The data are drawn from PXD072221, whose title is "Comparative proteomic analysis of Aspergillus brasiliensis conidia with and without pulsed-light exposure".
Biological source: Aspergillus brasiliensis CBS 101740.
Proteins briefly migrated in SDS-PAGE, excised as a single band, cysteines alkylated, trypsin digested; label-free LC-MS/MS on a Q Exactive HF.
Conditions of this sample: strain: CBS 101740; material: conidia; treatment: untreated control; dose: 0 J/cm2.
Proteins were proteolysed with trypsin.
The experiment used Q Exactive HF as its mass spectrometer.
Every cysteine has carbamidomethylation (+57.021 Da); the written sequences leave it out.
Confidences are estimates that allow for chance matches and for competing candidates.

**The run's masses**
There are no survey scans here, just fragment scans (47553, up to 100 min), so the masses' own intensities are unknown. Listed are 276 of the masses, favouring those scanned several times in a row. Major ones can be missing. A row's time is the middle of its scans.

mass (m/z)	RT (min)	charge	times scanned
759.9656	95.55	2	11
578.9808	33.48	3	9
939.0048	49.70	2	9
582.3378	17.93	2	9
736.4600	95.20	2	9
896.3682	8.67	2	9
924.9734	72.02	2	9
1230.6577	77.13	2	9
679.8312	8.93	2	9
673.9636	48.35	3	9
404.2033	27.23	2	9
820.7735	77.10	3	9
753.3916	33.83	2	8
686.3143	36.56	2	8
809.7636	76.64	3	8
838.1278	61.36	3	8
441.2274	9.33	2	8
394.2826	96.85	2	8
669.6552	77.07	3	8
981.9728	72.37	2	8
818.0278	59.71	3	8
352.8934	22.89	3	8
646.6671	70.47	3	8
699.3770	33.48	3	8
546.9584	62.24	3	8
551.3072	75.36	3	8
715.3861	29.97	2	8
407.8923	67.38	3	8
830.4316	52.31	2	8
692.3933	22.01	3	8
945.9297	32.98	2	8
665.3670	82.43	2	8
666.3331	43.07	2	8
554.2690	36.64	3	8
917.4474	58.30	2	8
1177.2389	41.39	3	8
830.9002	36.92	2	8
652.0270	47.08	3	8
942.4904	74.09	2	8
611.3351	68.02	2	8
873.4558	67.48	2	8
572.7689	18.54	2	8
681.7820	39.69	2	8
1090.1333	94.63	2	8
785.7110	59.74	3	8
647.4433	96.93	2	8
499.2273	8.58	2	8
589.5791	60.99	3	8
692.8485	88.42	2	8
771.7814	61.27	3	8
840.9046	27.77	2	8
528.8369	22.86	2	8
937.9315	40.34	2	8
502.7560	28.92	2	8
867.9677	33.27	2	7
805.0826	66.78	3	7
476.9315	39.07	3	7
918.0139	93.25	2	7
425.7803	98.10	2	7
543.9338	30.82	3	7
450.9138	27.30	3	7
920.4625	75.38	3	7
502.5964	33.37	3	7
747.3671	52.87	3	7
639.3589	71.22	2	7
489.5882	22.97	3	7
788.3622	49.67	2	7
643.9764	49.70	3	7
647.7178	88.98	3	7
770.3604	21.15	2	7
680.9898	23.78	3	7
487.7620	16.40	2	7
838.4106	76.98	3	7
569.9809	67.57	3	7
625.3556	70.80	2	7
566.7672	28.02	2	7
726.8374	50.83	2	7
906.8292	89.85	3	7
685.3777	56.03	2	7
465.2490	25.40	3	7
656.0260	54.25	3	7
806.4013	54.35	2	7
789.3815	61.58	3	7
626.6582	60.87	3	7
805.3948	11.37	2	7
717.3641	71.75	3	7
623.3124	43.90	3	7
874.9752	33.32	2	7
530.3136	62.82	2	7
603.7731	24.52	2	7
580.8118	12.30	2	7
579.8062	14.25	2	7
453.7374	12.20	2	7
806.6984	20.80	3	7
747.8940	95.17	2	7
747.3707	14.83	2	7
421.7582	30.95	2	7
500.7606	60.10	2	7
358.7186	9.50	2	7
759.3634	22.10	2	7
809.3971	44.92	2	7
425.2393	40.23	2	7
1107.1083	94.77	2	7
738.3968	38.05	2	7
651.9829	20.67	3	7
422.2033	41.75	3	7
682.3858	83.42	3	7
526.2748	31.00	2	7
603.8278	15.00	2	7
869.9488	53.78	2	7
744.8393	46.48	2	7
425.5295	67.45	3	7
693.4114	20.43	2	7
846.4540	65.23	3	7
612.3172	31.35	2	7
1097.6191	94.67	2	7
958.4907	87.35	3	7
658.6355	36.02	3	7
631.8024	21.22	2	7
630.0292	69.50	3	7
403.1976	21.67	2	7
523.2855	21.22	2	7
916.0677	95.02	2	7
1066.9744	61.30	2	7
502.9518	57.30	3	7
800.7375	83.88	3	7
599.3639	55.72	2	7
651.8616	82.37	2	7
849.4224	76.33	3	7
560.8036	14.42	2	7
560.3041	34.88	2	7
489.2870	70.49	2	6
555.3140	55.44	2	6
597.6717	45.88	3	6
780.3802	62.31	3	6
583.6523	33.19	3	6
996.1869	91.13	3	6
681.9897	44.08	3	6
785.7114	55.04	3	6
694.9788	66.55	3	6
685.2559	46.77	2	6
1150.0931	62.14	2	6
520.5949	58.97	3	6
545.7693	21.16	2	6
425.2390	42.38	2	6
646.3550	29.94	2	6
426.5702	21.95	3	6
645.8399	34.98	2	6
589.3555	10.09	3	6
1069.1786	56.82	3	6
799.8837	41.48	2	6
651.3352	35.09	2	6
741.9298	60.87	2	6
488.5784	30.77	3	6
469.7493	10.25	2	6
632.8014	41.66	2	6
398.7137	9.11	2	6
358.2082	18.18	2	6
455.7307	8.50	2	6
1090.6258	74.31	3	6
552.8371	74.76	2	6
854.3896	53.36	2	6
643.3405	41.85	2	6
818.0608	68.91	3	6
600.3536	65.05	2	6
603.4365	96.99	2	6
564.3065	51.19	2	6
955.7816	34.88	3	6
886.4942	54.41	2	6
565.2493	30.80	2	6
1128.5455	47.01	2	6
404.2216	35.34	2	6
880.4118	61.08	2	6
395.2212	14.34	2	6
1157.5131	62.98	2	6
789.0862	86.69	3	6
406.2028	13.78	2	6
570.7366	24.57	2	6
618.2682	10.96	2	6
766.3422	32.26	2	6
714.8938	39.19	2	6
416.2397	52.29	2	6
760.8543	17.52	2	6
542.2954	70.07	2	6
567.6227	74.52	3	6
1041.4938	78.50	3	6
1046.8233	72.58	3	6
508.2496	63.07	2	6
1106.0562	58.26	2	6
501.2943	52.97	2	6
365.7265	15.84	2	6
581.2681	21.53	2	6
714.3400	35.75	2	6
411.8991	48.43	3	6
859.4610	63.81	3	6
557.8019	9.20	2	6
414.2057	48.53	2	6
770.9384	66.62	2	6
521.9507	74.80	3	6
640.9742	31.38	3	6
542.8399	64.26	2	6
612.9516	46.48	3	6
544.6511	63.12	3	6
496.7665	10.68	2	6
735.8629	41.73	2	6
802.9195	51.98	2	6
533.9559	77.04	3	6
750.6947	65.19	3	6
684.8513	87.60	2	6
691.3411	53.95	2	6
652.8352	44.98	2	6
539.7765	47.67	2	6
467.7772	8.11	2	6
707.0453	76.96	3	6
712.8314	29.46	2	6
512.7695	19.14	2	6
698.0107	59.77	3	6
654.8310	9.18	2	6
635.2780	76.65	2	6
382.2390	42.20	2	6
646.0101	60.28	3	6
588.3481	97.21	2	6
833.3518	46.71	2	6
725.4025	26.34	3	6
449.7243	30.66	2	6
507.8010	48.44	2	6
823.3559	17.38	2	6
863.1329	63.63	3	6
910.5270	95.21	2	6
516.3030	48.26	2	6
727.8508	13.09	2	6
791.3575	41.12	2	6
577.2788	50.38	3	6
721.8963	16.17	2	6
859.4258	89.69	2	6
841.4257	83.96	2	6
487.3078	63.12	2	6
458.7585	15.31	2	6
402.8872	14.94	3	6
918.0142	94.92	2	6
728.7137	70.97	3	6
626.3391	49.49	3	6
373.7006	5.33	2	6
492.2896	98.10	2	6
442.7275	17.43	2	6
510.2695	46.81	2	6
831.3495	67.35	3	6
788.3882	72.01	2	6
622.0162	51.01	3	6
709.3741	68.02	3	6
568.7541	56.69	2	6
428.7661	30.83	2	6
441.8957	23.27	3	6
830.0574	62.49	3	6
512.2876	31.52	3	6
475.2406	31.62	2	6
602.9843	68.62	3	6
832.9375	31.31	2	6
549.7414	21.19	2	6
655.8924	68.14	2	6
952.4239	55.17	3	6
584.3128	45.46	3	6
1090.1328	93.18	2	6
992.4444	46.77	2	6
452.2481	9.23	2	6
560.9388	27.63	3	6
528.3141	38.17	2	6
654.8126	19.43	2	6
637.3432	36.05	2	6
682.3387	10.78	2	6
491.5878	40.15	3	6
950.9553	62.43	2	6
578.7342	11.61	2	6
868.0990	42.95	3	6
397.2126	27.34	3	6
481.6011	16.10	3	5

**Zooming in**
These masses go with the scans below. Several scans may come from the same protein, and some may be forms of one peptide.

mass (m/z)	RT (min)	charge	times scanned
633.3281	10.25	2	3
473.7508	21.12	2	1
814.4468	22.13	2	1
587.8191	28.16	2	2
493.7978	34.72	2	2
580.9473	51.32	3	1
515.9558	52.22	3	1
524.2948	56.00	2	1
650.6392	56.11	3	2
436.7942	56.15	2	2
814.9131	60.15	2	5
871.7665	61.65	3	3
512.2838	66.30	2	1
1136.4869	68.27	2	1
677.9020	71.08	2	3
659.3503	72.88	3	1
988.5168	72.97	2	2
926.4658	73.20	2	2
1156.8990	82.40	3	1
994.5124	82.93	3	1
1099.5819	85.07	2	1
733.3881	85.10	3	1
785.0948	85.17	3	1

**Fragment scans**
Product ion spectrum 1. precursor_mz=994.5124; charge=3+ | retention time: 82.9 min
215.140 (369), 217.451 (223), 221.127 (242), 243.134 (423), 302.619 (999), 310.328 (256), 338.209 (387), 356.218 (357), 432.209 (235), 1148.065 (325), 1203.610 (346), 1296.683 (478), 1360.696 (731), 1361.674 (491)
Putative peptide: ELLAFLEVADNEFKPAM(+15.99)TTQIGIAADR at M+2, about even
Interpreted peaks: 215.140: a2, 243.134: b2, 338.209: b3-H2O, 356.218: b3, 1203.610: y22++, 1296.683: y13-CH4SO, 1360.696: y13

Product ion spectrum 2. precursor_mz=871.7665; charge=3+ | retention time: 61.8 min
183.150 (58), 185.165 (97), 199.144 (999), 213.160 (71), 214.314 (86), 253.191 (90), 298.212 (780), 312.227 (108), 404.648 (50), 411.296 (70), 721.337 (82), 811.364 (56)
Putative peptide: VVVLDMGRIVECGN(+0.98)PHTLLCSDK, about even / VVVLDMGRIVECGNPHTLLCSDK at M+1, less likely
Either deamidation, or the instrument picked a heavier isotope.
Interpreted peaks under the best match: 185.165: VL-CO internal, 199.144: b2, 213.160: VL internal, 298.212: b3, 312.227: VVL internal, 411.296: b4

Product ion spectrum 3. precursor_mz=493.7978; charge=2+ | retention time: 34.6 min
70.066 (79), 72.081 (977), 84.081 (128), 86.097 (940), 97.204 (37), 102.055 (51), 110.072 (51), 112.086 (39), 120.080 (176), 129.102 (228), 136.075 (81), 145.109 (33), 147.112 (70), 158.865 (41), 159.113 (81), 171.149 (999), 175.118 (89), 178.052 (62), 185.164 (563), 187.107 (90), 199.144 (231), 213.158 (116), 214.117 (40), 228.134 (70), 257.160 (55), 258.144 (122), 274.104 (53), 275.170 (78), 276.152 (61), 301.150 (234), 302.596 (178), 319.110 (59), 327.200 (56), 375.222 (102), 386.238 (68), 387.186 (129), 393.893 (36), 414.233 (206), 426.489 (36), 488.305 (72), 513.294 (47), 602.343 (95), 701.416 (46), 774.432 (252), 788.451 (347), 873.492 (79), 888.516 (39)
Putative peptide: VVSVNLVEK, almost certain
Interpreted peaks: 72.081: immonium V, 84.081: immonium K-NH3, 86.097: immonium L/I, 102.055: immonium E, 129.102: y1-H2O, 147.112: y1, 159.113: VS-CO internal, 171.149: a2, 185.164: LV-CO internal, 187.107: VS internal, 199.144: b2, 213.158: LV internal, 214.117: VN internal, 228.134: NL internal, 258.144: y2-H2O, 276.152: y2, 301.150: SVN internal, 327.200: VNL internal, 375.222: y3, 414.233: SVNL internal, 488.305: y4, 602.343: y5, 701.416: y6, 788.451: y7

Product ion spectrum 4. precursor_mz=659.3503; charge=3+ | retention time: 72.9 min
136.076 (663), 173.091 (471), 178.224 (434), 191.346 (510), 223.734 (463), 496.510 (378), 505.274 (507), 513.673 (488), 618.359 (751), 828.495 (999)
Putative peptide: TATFAWSPGAASPLIATGTR, about even
Interpreted peaks: 173.091: b2, 505.274: y5, 618.359: y6, 828.495: y8

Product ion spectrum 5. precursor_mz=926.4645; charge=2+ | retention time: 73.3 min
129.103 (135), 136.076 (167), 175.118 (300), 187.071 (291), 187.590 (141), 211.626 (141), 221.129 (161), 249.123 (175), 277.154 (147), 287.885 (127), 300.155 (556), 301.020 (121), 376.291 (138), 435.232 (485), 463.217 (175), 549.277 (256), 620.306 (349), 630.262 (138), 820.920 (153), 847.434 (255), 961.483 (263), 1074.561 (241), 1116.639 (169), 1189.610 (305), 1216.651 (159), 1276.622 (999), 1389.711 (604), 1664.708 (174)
Putative peptide: GELYISDLNNIANPYR, almost certain
Interpreted peaks: 136.076: immonium Y, 175.118: y1, 187.071: b2, 277.154: LY internal, 300.155: b3, 435.232: y3, 463.217: b4, 549.277: y4, 620.306: y5, 847.434: y7, 961.483: y8, 1074.561: y9, 1189.610: y10, 1276.622: y11, 1389.711: y12

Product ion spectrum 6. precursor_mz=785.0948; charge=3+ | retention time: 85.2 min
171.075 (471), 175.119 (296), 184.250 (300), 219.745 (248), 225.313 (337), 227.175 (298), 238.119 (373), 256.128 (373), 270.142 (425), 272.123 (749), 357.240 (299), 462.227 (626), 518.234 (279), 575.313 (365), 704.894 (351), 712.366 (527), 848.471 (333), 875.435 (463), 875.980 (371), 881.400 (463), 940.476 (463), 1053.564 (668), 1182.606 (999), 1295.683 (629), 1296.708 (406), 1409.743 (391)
Putative peptide: STTPSAISSLLLELDLHLATDR, highly likely
Interpreted peaks: 171.075: b2-H2O, 175.119: y1, 227.175: LL internal, 238.119: PSA-H2O internal, 256.128: PSA internal, 272.123: b3-H2O, 462.227: y4, 575.313: y5, 704.894: y12++, 712.366: y6, 848.471: y15++, 940.476: y8, 1053.564: y9, 1182.606: y10, 1295.683: y11

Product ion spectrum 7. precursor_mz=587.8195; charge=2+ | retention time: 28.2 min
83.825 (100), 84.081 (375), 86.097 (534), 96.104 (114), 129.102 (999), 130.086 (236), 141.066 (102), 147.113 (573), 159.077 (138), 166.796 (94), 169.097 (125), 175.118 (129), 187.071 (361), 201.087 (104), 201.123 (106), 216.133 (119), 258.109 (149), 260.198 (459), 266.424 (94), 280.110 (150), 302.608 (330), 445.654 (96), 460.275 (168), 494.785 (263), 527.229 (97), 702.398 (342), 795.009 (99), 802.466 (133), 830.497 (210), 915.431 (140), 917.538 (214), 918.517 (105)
Putative peptide: ADASKLEAELK, almost certain
Interpreted peaks: 84.081: immonium K-NH3, 86.097: immonium L/I, 129.102: y1-H2O, 130.086: y1-NH3, 147.113: y1, 159.077: a2, 187.071: b2, 201.087: EA internal, 216.133: SK internal, 258.109: b3, 260.198: y2, 460.275: y4, 494.785: y9++, 702.398: y6, 830.497: y7, 915.431: b9, 917.538: y8

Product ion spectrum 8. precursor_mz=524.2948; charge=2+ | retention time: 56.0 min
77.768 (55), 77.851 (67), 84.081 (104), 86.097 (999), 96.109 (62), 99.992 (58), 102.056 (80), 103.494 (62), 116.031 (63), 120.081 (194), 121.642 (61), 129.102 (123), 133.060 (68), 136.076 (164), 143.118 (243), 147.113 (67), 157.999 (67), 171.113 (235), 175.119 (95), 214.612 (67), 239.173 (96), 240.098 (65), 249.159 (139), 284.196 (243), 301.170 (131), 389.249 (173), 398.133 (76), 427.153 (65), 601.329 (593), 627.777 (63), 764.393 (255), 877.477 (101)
Putative peptide: GLLYPDLTR, almost certain
Interpreted peaks: 86.097: immonium L/I, 136.076: immonium Y, 143.118: a2, 171.113: b2, 175.119: y1, 284.196: b3, 301.170: y5++, 389.249: y3, 601.329: y5, 764.393: y6, 877.477: y7

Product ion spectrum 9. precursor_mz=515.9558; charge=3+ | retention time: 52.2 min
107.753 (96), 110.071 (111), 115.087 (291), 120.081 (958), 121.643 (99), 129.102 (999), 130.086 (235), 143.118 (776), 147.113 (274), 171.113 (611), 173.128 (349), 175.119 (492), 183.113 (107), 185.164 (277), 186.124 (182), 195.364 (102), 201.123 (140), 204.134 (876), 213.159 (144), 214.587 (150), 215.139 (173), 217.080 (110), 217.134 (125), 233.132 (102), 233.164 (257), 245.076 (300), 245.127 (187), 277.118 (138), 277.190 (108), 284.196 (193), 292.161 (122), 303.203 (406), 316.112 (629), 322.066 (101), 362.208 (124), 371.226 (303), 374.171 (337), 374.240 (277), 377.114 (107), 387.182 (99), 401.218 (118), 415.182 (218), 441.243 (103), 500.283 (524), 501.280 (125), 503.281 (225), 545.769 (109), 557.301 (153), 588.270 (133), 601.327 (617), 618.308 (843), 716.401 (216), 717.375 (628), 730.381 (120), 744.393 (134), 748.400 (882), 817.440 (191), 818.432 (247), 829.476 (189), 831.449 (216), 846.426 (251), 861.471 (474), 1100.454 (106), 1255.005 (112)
Putative peptide: IKITPFEVDEAVGK, almost certain
Interpreted peaks: 120.081: immonium F, 129.102: y1-H2O, 130.086: y1-NH3, 147.113: y1, 186.124: y2-H2O, 204.134: y2, 277.190: b5++, 303.203: y3, 316.112: DEA internal, 374.171: PFE internal, 374.240: y4, 415.182: VDEA internal, 503.281: y5, 545.769: y10++, 588.270: PFEVD internal, 618.308: y6, 717.375: y7, 829.476: b7, 846.426: y8
Apparently also in the isolation window: GILFTPVER (2+), giving 171.113: b2, 175.119: y1, 284.196: b3, 500.283: y4, 601.327: y5, 748.400: y6

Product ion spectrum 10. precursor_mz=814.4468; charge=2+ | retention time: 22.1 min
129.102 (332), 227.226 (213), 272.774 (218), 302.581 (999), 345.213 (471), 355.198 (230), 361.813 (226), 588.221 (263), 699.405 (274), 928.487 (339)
Putative peptide: KAVSAVAWDPEKPTK at M+1, about even
Interpreted peaks: 129.102: y1-H2O, 345.213: y3, 355.198: PEK internal, 699.405: y6, 928.487: b9

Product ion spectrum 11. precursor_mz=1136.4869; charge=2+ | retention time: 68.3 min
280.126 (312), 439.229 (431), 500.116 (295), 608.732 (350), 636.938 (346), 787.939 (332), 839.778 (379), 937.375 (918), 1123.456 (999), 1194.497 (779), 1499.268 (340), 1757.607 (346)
Putative peptide: IDTDSGFNDLAWTESEDNSR, about even
Interpreted peaks: 937.375: y8, 1123.456: y9, 1194.497: y10

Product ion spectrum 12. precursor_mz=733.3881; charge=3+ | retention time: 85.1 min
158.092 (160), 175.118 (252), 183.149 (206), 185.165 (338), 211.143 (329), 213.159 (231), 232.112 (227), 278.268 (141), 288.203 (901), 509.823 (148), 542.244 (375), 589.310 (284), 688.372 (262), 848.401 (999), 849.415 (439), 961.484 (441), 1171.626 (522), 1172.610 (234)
Putative peptide: LVTATPLESDPLICVWDLR, highly likely
Interpreted peaks: 158.092: y1-NH3, 175.118: y1, 183.149: PL-CO internal, 185.165: a2, 211.143: PL internal, 213.159: b2, 288.203: y2, 542.244: PLESD internal, 589.310: y4, 688.372: y5, 848.401: y6, 961.484: y7, 1171.626: y9

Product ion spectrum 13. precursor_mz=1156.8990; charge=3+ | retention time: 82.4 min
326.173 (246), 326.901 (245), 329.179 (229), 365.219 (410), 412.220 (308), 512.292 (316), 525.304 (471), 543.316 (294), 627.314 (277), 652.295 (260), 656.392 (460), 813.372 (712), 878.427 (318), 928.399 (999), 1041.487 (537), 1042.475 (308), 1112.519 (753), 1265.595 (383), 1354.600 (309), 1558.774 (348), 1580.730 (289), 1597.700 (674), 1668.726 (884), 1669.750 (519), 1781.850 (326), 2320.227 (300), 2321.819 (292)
Putative peptide: ISIQTIQNTSTETAQAIADQNQALDGEDFFAK, highly likely
Interpreted peaks: 329.179: SIQ internal, 365.219: y3, 512.292: y4, 525.304: b5-H2O, 543.316: b5, 627.314: y5, 656.392: b6, 813.372: y7, 928.399: y8, 1041.487: y9, 1112.519: y10, 1597.700: y14, 1668.726: y15, 1781.850: y16

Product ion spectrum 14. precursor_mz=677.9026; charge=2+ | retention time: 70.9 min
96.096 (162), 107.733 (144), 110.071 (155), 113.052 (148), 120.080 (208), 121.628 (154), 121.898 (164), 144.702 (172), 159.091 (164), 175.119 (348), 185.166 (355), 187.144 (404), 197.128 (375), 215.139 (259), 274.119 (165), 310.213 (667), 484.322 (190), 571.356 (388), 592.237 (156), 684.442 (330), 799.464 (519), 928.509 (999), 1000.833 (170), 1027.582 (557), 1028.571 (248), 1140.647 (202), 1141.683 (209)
Putative peptide: LTLVEDISPIVR, almost certain
Interpreted peaks: 175.119: y1, 187.144: a2, 197.128: b2-H2O, 215.139: b2, 310.213: b3-H2O, 484.322: y4, 571.356: y5, 684.442: y6, 799.464: y7, 928.509: y8, 1027.582: y9, 1140.647: y10

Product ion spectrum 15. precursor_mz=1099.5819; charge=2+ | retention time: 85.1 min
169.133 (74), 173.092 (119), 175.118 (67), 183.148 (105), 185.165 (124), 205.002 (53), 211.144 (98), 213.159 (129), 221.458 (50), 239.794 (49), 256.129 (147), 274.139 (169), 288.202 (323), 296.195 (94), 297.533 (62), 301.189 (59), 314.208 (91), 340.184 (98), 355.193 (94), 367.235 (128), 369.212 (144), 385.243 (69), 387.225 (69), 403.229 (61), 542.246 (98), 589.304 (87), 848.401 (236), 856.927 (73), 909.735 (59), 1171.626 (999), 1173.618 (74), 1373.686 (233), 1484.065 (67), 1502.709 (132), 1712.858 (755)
The same neutral mass as scan 12, in a different charge state and at about the same time. Shared peaks include scan 12's b2, y1, y2, y4, y6 and y9.
Putative peptide: LVTATPLESDPLICVWDLR, almost certain
Interpreted peaks: 173.092: TA internal, 175.118: y1, 183.148: PL-CO internal, 185.165: a2, 211.144: PL internal, 213.159: b2, 256.129: TAT-H2O internal, 274.139: TAT internal, 288.202: y2, 296.195: b3-H2O, 314.208: b3, 340.184: PLE internal, 367.235: b4-H2O, 385.243: b4, 403.229: y3, 542.246: PLESD internal, 589.304: y4, 848.401: y6, 856.927: y14++, 1171.626: y9, 1373.686: y11, 1502.709: y12, 1712.858: y14

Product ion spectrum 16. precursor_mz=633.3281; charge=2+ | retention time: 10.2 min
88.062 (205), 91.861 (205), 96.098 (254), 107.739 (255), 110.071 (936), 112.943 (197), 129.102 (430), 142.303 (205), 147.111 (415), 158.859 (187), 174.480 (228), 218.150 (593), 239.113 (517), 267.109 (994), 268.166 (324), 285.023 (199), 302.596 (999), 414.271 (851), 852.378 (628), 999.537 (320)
Putative peptide: HETGGELQPVAK, highly likely
Interpreted peaks: 110.071: immonium H, 129.102: y1-H2O, 147.111: y1, 218.150: y2, 239.113: a2, 267.109: b2, 268.166: PVA internal, 414.271: y4, 852.378: b8, 999.537: y10

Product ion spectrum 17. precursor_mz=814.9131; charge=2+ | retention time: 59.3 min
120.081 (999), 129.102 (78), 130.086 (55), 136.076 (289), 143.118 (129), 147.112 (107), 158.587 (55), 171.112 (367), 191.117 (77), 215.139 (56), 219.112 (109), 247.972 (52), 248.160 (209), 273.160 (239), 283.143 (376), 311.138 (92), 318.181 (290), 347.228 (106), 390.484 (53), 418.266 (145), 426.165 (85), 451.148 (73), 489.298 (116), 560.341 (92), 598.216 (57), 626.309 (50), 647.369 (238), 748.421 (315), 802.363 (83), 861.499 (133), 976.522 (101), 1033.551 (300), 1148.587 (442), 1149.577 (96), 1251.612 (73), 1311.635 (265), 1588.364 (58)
Putative peptide: VAFYDGDLTSAAAVTK, almost certain
Interpreted peaks: 120.081: immonium F, 129.102: y1-H2O, 130.086: y1-NH3, 136.076: immonium Y, 143.118: a2, 147.112: y1, 171.112: b2, 191.117: AF-CO internal, 215.139: LT internal, 219.112: AF internal, 248.160: y2, 283.143: FY-CO internal, 311.138: FY internal, 318.181: b3, 347.228: y3, 418.266: y4, 426.165: FYD internal, 451.148: YDGD internal, 489.298: y5, 560.341: y6, 647.369: y7, 748.421: y8, 861.499: y9, 976.522: y10, 1033.551: y11, 1148.587: y12, 1311.635: y13

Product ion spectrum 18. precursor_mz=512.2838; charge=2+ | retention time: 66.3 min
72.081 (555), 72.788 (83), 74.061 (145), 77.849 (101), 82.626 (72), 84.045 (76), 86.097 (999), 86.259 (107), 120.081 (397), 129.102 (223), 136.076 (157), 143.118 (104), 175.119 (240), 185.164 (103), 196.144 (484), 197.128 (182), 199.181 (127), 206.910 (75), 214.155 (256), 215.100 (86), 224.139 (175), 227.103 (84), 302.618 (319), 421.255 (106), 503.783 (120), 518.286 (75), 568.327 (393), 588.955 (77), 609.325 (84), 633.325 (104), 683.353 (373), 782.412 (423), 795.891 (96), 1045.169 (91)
Putative peptide: QIVDFFVR, almost certain
Interpreted peaks: 72.081: immonium V, 84.045: immonium Q-NH3, 86.097: immonium L/I, 120.081: immonium F, 175.119: y1, 214.155: a2, 215.100: VD internal, 224.139: b2-H2O, 421.255: y3, 568.327: y4, 683.353: y5, 782.412: y6

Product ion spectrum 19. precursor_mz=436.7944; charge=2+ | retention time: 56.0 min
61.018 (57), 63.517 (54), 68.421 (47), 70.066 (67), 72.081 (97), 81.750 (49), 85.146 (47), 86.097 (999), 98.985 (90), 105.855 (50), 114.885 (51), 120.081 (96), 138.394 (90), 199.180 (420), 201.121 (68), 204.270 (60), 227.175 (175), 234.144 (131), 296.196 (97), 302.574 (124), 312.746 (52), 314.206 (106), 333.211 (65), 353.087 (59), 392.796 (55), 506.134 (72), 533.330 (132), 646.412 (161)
Putative peptide: LLLSLVSK, highly likely
Interpreted peaks: 72.081: immonium V, 86.097: immonium L/I, 199.180: a2, 201.121: LS internal, 227.175: b2, 234.144: y2, 296.196: LLS-H2O internal, 314.206: LLS internal, 333.211: y3, 533.330: y5, 646.412: y6

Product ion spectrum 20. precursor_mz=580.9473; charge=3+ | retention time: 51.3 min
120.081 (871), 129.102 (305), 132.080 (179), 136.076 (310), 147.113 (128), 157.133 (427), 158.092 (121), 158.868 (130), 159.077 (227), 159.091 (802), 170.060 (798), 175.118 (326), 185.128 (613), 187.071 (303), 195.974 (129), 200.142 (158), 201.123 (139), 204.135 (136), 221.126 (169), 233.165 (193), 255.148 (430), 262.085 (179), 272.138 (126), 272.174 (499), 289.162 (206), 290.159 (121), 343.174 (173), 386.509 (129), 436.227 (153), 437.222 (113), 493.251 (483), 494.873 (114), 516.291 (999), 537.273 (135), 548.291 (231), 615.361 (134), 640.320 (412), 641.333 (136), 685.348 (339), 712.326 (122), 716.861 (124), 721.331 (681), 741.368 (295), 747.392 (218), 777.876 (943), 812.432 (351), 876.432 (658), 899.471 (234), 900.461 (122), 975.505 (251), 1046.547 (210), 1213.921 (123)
Putative peptide: WLERPCSATFGFGGR, almost certain
Interpreted peaks: 120.081: immonium F, 158.092: y1-NH3, 159.091: immonium W, 175.118: y1, 272.138: y3-NH3, 272.174: a2, 289.162: y3, 436.227: y4, 493.251: y5, 640.320: y6, 712.326: y13-H2O++, 721.331: y13++, 741.368: y7, 777.876: y14++

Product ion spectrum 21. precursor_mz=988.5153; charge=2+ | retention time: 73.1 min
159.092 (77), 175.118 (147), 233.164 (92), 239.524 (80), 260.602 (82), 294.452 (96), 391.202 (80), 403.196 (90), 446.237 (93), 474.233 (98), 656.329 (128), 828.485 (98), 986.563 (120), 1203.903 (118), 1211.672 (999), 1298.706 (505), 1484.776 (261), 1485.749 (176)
Putative peptide: TATFAWSPGAASPLIATGTR, highly likely
Interpreted peaks: 159.092: immonium W, 175.118: y1, 403.196: b4-H2O, 474.233: b5-H2O, 828.485: y8, 986.563: y10, 1211.672: y13, 1298.706: y14, 1484.776: y15

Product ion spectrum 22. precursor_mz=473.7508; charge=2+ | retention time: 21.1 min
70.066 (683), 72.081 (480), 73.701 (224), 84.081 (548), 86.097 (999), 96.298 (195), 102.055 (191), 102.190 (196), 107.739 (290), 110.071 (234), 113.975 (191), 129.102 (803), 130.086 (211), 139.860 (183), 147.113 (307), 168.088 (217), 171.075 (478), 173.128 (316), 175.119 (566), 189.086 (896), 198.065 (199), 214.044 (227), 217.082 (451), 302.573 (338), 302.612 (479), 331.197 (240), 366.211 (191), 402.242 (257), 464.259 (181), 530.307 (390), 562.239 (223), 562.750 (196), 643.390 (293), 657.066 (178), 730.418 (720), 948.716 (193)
Putative peptide: TDSGAILNR, more likely than not
Interpreted peaks: 86.097: immonium L/I, 175.119: y1, 189.086: a2, 217.082: b2, 402.242: y3, 643.390: y6, 730.418: y7

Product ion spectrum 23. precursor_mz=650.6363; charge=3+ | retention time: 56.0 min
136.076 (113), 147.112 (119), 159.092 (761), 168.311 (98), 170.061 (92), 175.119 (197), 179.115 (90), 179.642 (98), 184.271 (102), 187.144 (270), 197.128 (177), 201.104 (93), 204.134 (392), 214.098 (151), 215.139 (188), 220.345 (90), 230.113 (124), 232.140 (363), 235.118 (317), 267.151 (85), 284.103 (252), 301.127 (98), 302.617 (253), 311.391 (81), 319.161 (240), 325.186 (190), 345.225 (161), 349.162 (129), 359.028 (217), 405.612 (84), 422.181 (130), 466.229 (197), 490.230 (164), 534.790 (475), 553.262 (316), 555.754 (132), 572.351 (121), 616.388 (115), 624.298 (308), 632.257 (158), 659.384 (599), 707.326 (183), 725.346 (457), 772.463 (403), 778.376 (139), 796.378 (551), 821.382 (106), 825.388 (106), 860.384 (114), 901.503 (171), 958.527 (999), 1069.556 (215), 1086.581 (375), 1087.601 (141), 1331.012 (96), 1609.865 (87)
Putative peptide: WNPHNPNFFATASFDGK, almost certain
Interpreted peaks: 147.112: y1, 159.092: immonium W, 204.134: y2, 284.103: b2-NH3, 301.127: b2, 319.161: y3, 349.162: NPH internal, 422.181: b7-NH3++, 466.229: y4, 553.262: y5, 624.298: y6, 632.257: b5-NH3, 707.326: PHNPNF internal, 725.346: y7, 778.376: y8-H2O, 796.378: y8, 825.388: y15++, 860.384: b7
Apparently also in the isolation window: LTQGELSNLIGR (2+), giving 175.119: y1, 215.139: b2, 232.140: y2, 345.225: y3, 572.351: y5, 659.384: y6, 772.463: y7, 901.503: y8, 958.527: y9

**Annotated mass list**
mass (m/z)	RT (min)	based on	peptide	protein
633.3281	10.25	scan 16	HETGGELQPVAK	Protein transport protein SEC31 (A0A1L9UYA8)
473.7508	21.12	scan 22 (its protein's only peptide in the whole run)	TDSGAILNR (uncertain)	P-loop containing nucleoside triphosphate hydrolase protein (A0A1L9UQJ3), if the peptide is right (rests on one peptide)
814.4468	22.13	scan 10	KAVSAVAWDPEKPTK at M+1 (uncertain)	Protein transport protein SEC31 (A0A1L9UYA8), if the peptide is right
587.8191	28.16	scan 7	ADASKLEAELK	Short-chain dehydrogenase (A0A1L9UE14)
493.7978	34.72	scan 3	VVSVNLVEK	Protein transport protein SEC31 (A0A1L9UYA8)
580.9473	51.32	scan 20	WLERPCSATFGFGGR	Protein transport protein SEC31 (A0A1L9UYA8)
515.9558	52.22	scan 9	IKITPFEVDEAVGK	Protein transport protein SEC31 (A0A1L9UYA8)
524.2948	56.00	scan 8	GLLYPDLTR	Malic enzyme (A0A1L9U6Y8)
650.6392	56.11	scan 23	WNPHNPNFFATASFDGK	Protein transport protein SEC31 (A0A1L9UYA8)
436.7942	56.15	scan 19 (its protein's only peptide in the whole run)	LLLSLVSK	Mannosyl-oligosaccharide glucosidase (A0A1L9UXF9) (rests on one peptide)
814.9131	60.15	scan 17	VAFYDGDLTSAAAVTK	Short-chain dehydrogenase (A0A1L9UE14)
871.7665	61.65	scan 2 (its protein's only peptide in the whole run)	VVVLDMGRIVECGN(+0.98)PHTLLCSDK (uncertain)	P-loop containing nucleoside triphosphate hydrolase protein (A0A1L9UQJ3), if the peptide is right (rests on one peptide)
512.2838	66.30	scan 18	QIVDFFVR	Malic enzyme (A0A1L9U6Y8)
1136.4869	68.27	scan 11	IDTDSGFNDLAWTESEDNSR (uncertain)	Protein transport protein SEC31 (A0A1L9UYA8), if the peptide is right
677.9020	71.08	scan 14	LTLVEDISPIVR	Short-chain dehydrogenase (A0A1L9UE14)
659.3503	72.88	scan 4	TATFAWSPGAASPLIATGTR (uncertain)	Protein transport protein SEC31 (A0A1L9UYA8), if the peptide is right
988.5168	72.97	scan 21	TATFAWSPGAASPLIATGTR	Protein transport protein SEC31 (A0A1L9UYA8)
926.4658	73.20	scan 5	GELYISDLNNIANPYR	Protein transport protein SEC31 (A0A1L9UYA8)
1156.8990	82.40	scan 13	ISIQTIQNTSTETAQAIADQNQALDGEDFFAK	Protein transport protein SEC31 (A0A1L9UYA8)
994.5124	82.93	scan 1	ELLAFLEVADNEFKPAM(+15.99)TTQIGIAADR at M+2 (uncertain)	AP-1 complex subunit gamma (A0A1L9UTV0), if the peptide is right
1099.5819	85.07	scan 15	LVTATPLESDPLICVWDLR	Protein transport protein SEC31 (A0A1L9UYA8)
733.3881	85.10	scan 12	LVTATPLESDPLICVWDLR	Protein transport protein SEC31 (A0A1L9UYA8)
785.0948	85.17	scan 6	STTPSAISSLLLELDLHLATDR	Dolichyl-diphosphooligosaccharide--protein glycosyltransferase subunit WBP1 (A0A1L9ULH1)

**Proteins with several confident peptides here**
- Scans 3, 5, 9, 12, 13, 15, 16, 20, 21 and 23: 9 peptides of Protein transport protein SEC31 (ASPBRDRAFT_39048, A0A1L9UYA8). These scans cover residues 10-29, 53-64, 143-158, 226-244, 308-356, 374-397 and 404-417 of its 1269 residues. Scans 4, 10 and 11 may belong here too.
- Scans 7, 14 and 17: 3 peptides of Short-chain dehydrogenase (ASPBRDRAFT_130005, A0A1L9UE14). These scans cover residues 43-53, 61-76 and 216-227 of its 250 residues.
- Scans 8 and 18: 2 peptides of Malic enzyme (ASPBRDRAFT_135941, A0A1L9U6Y8). These scans cover residues 378-385 and 571-579 of its 663 residues.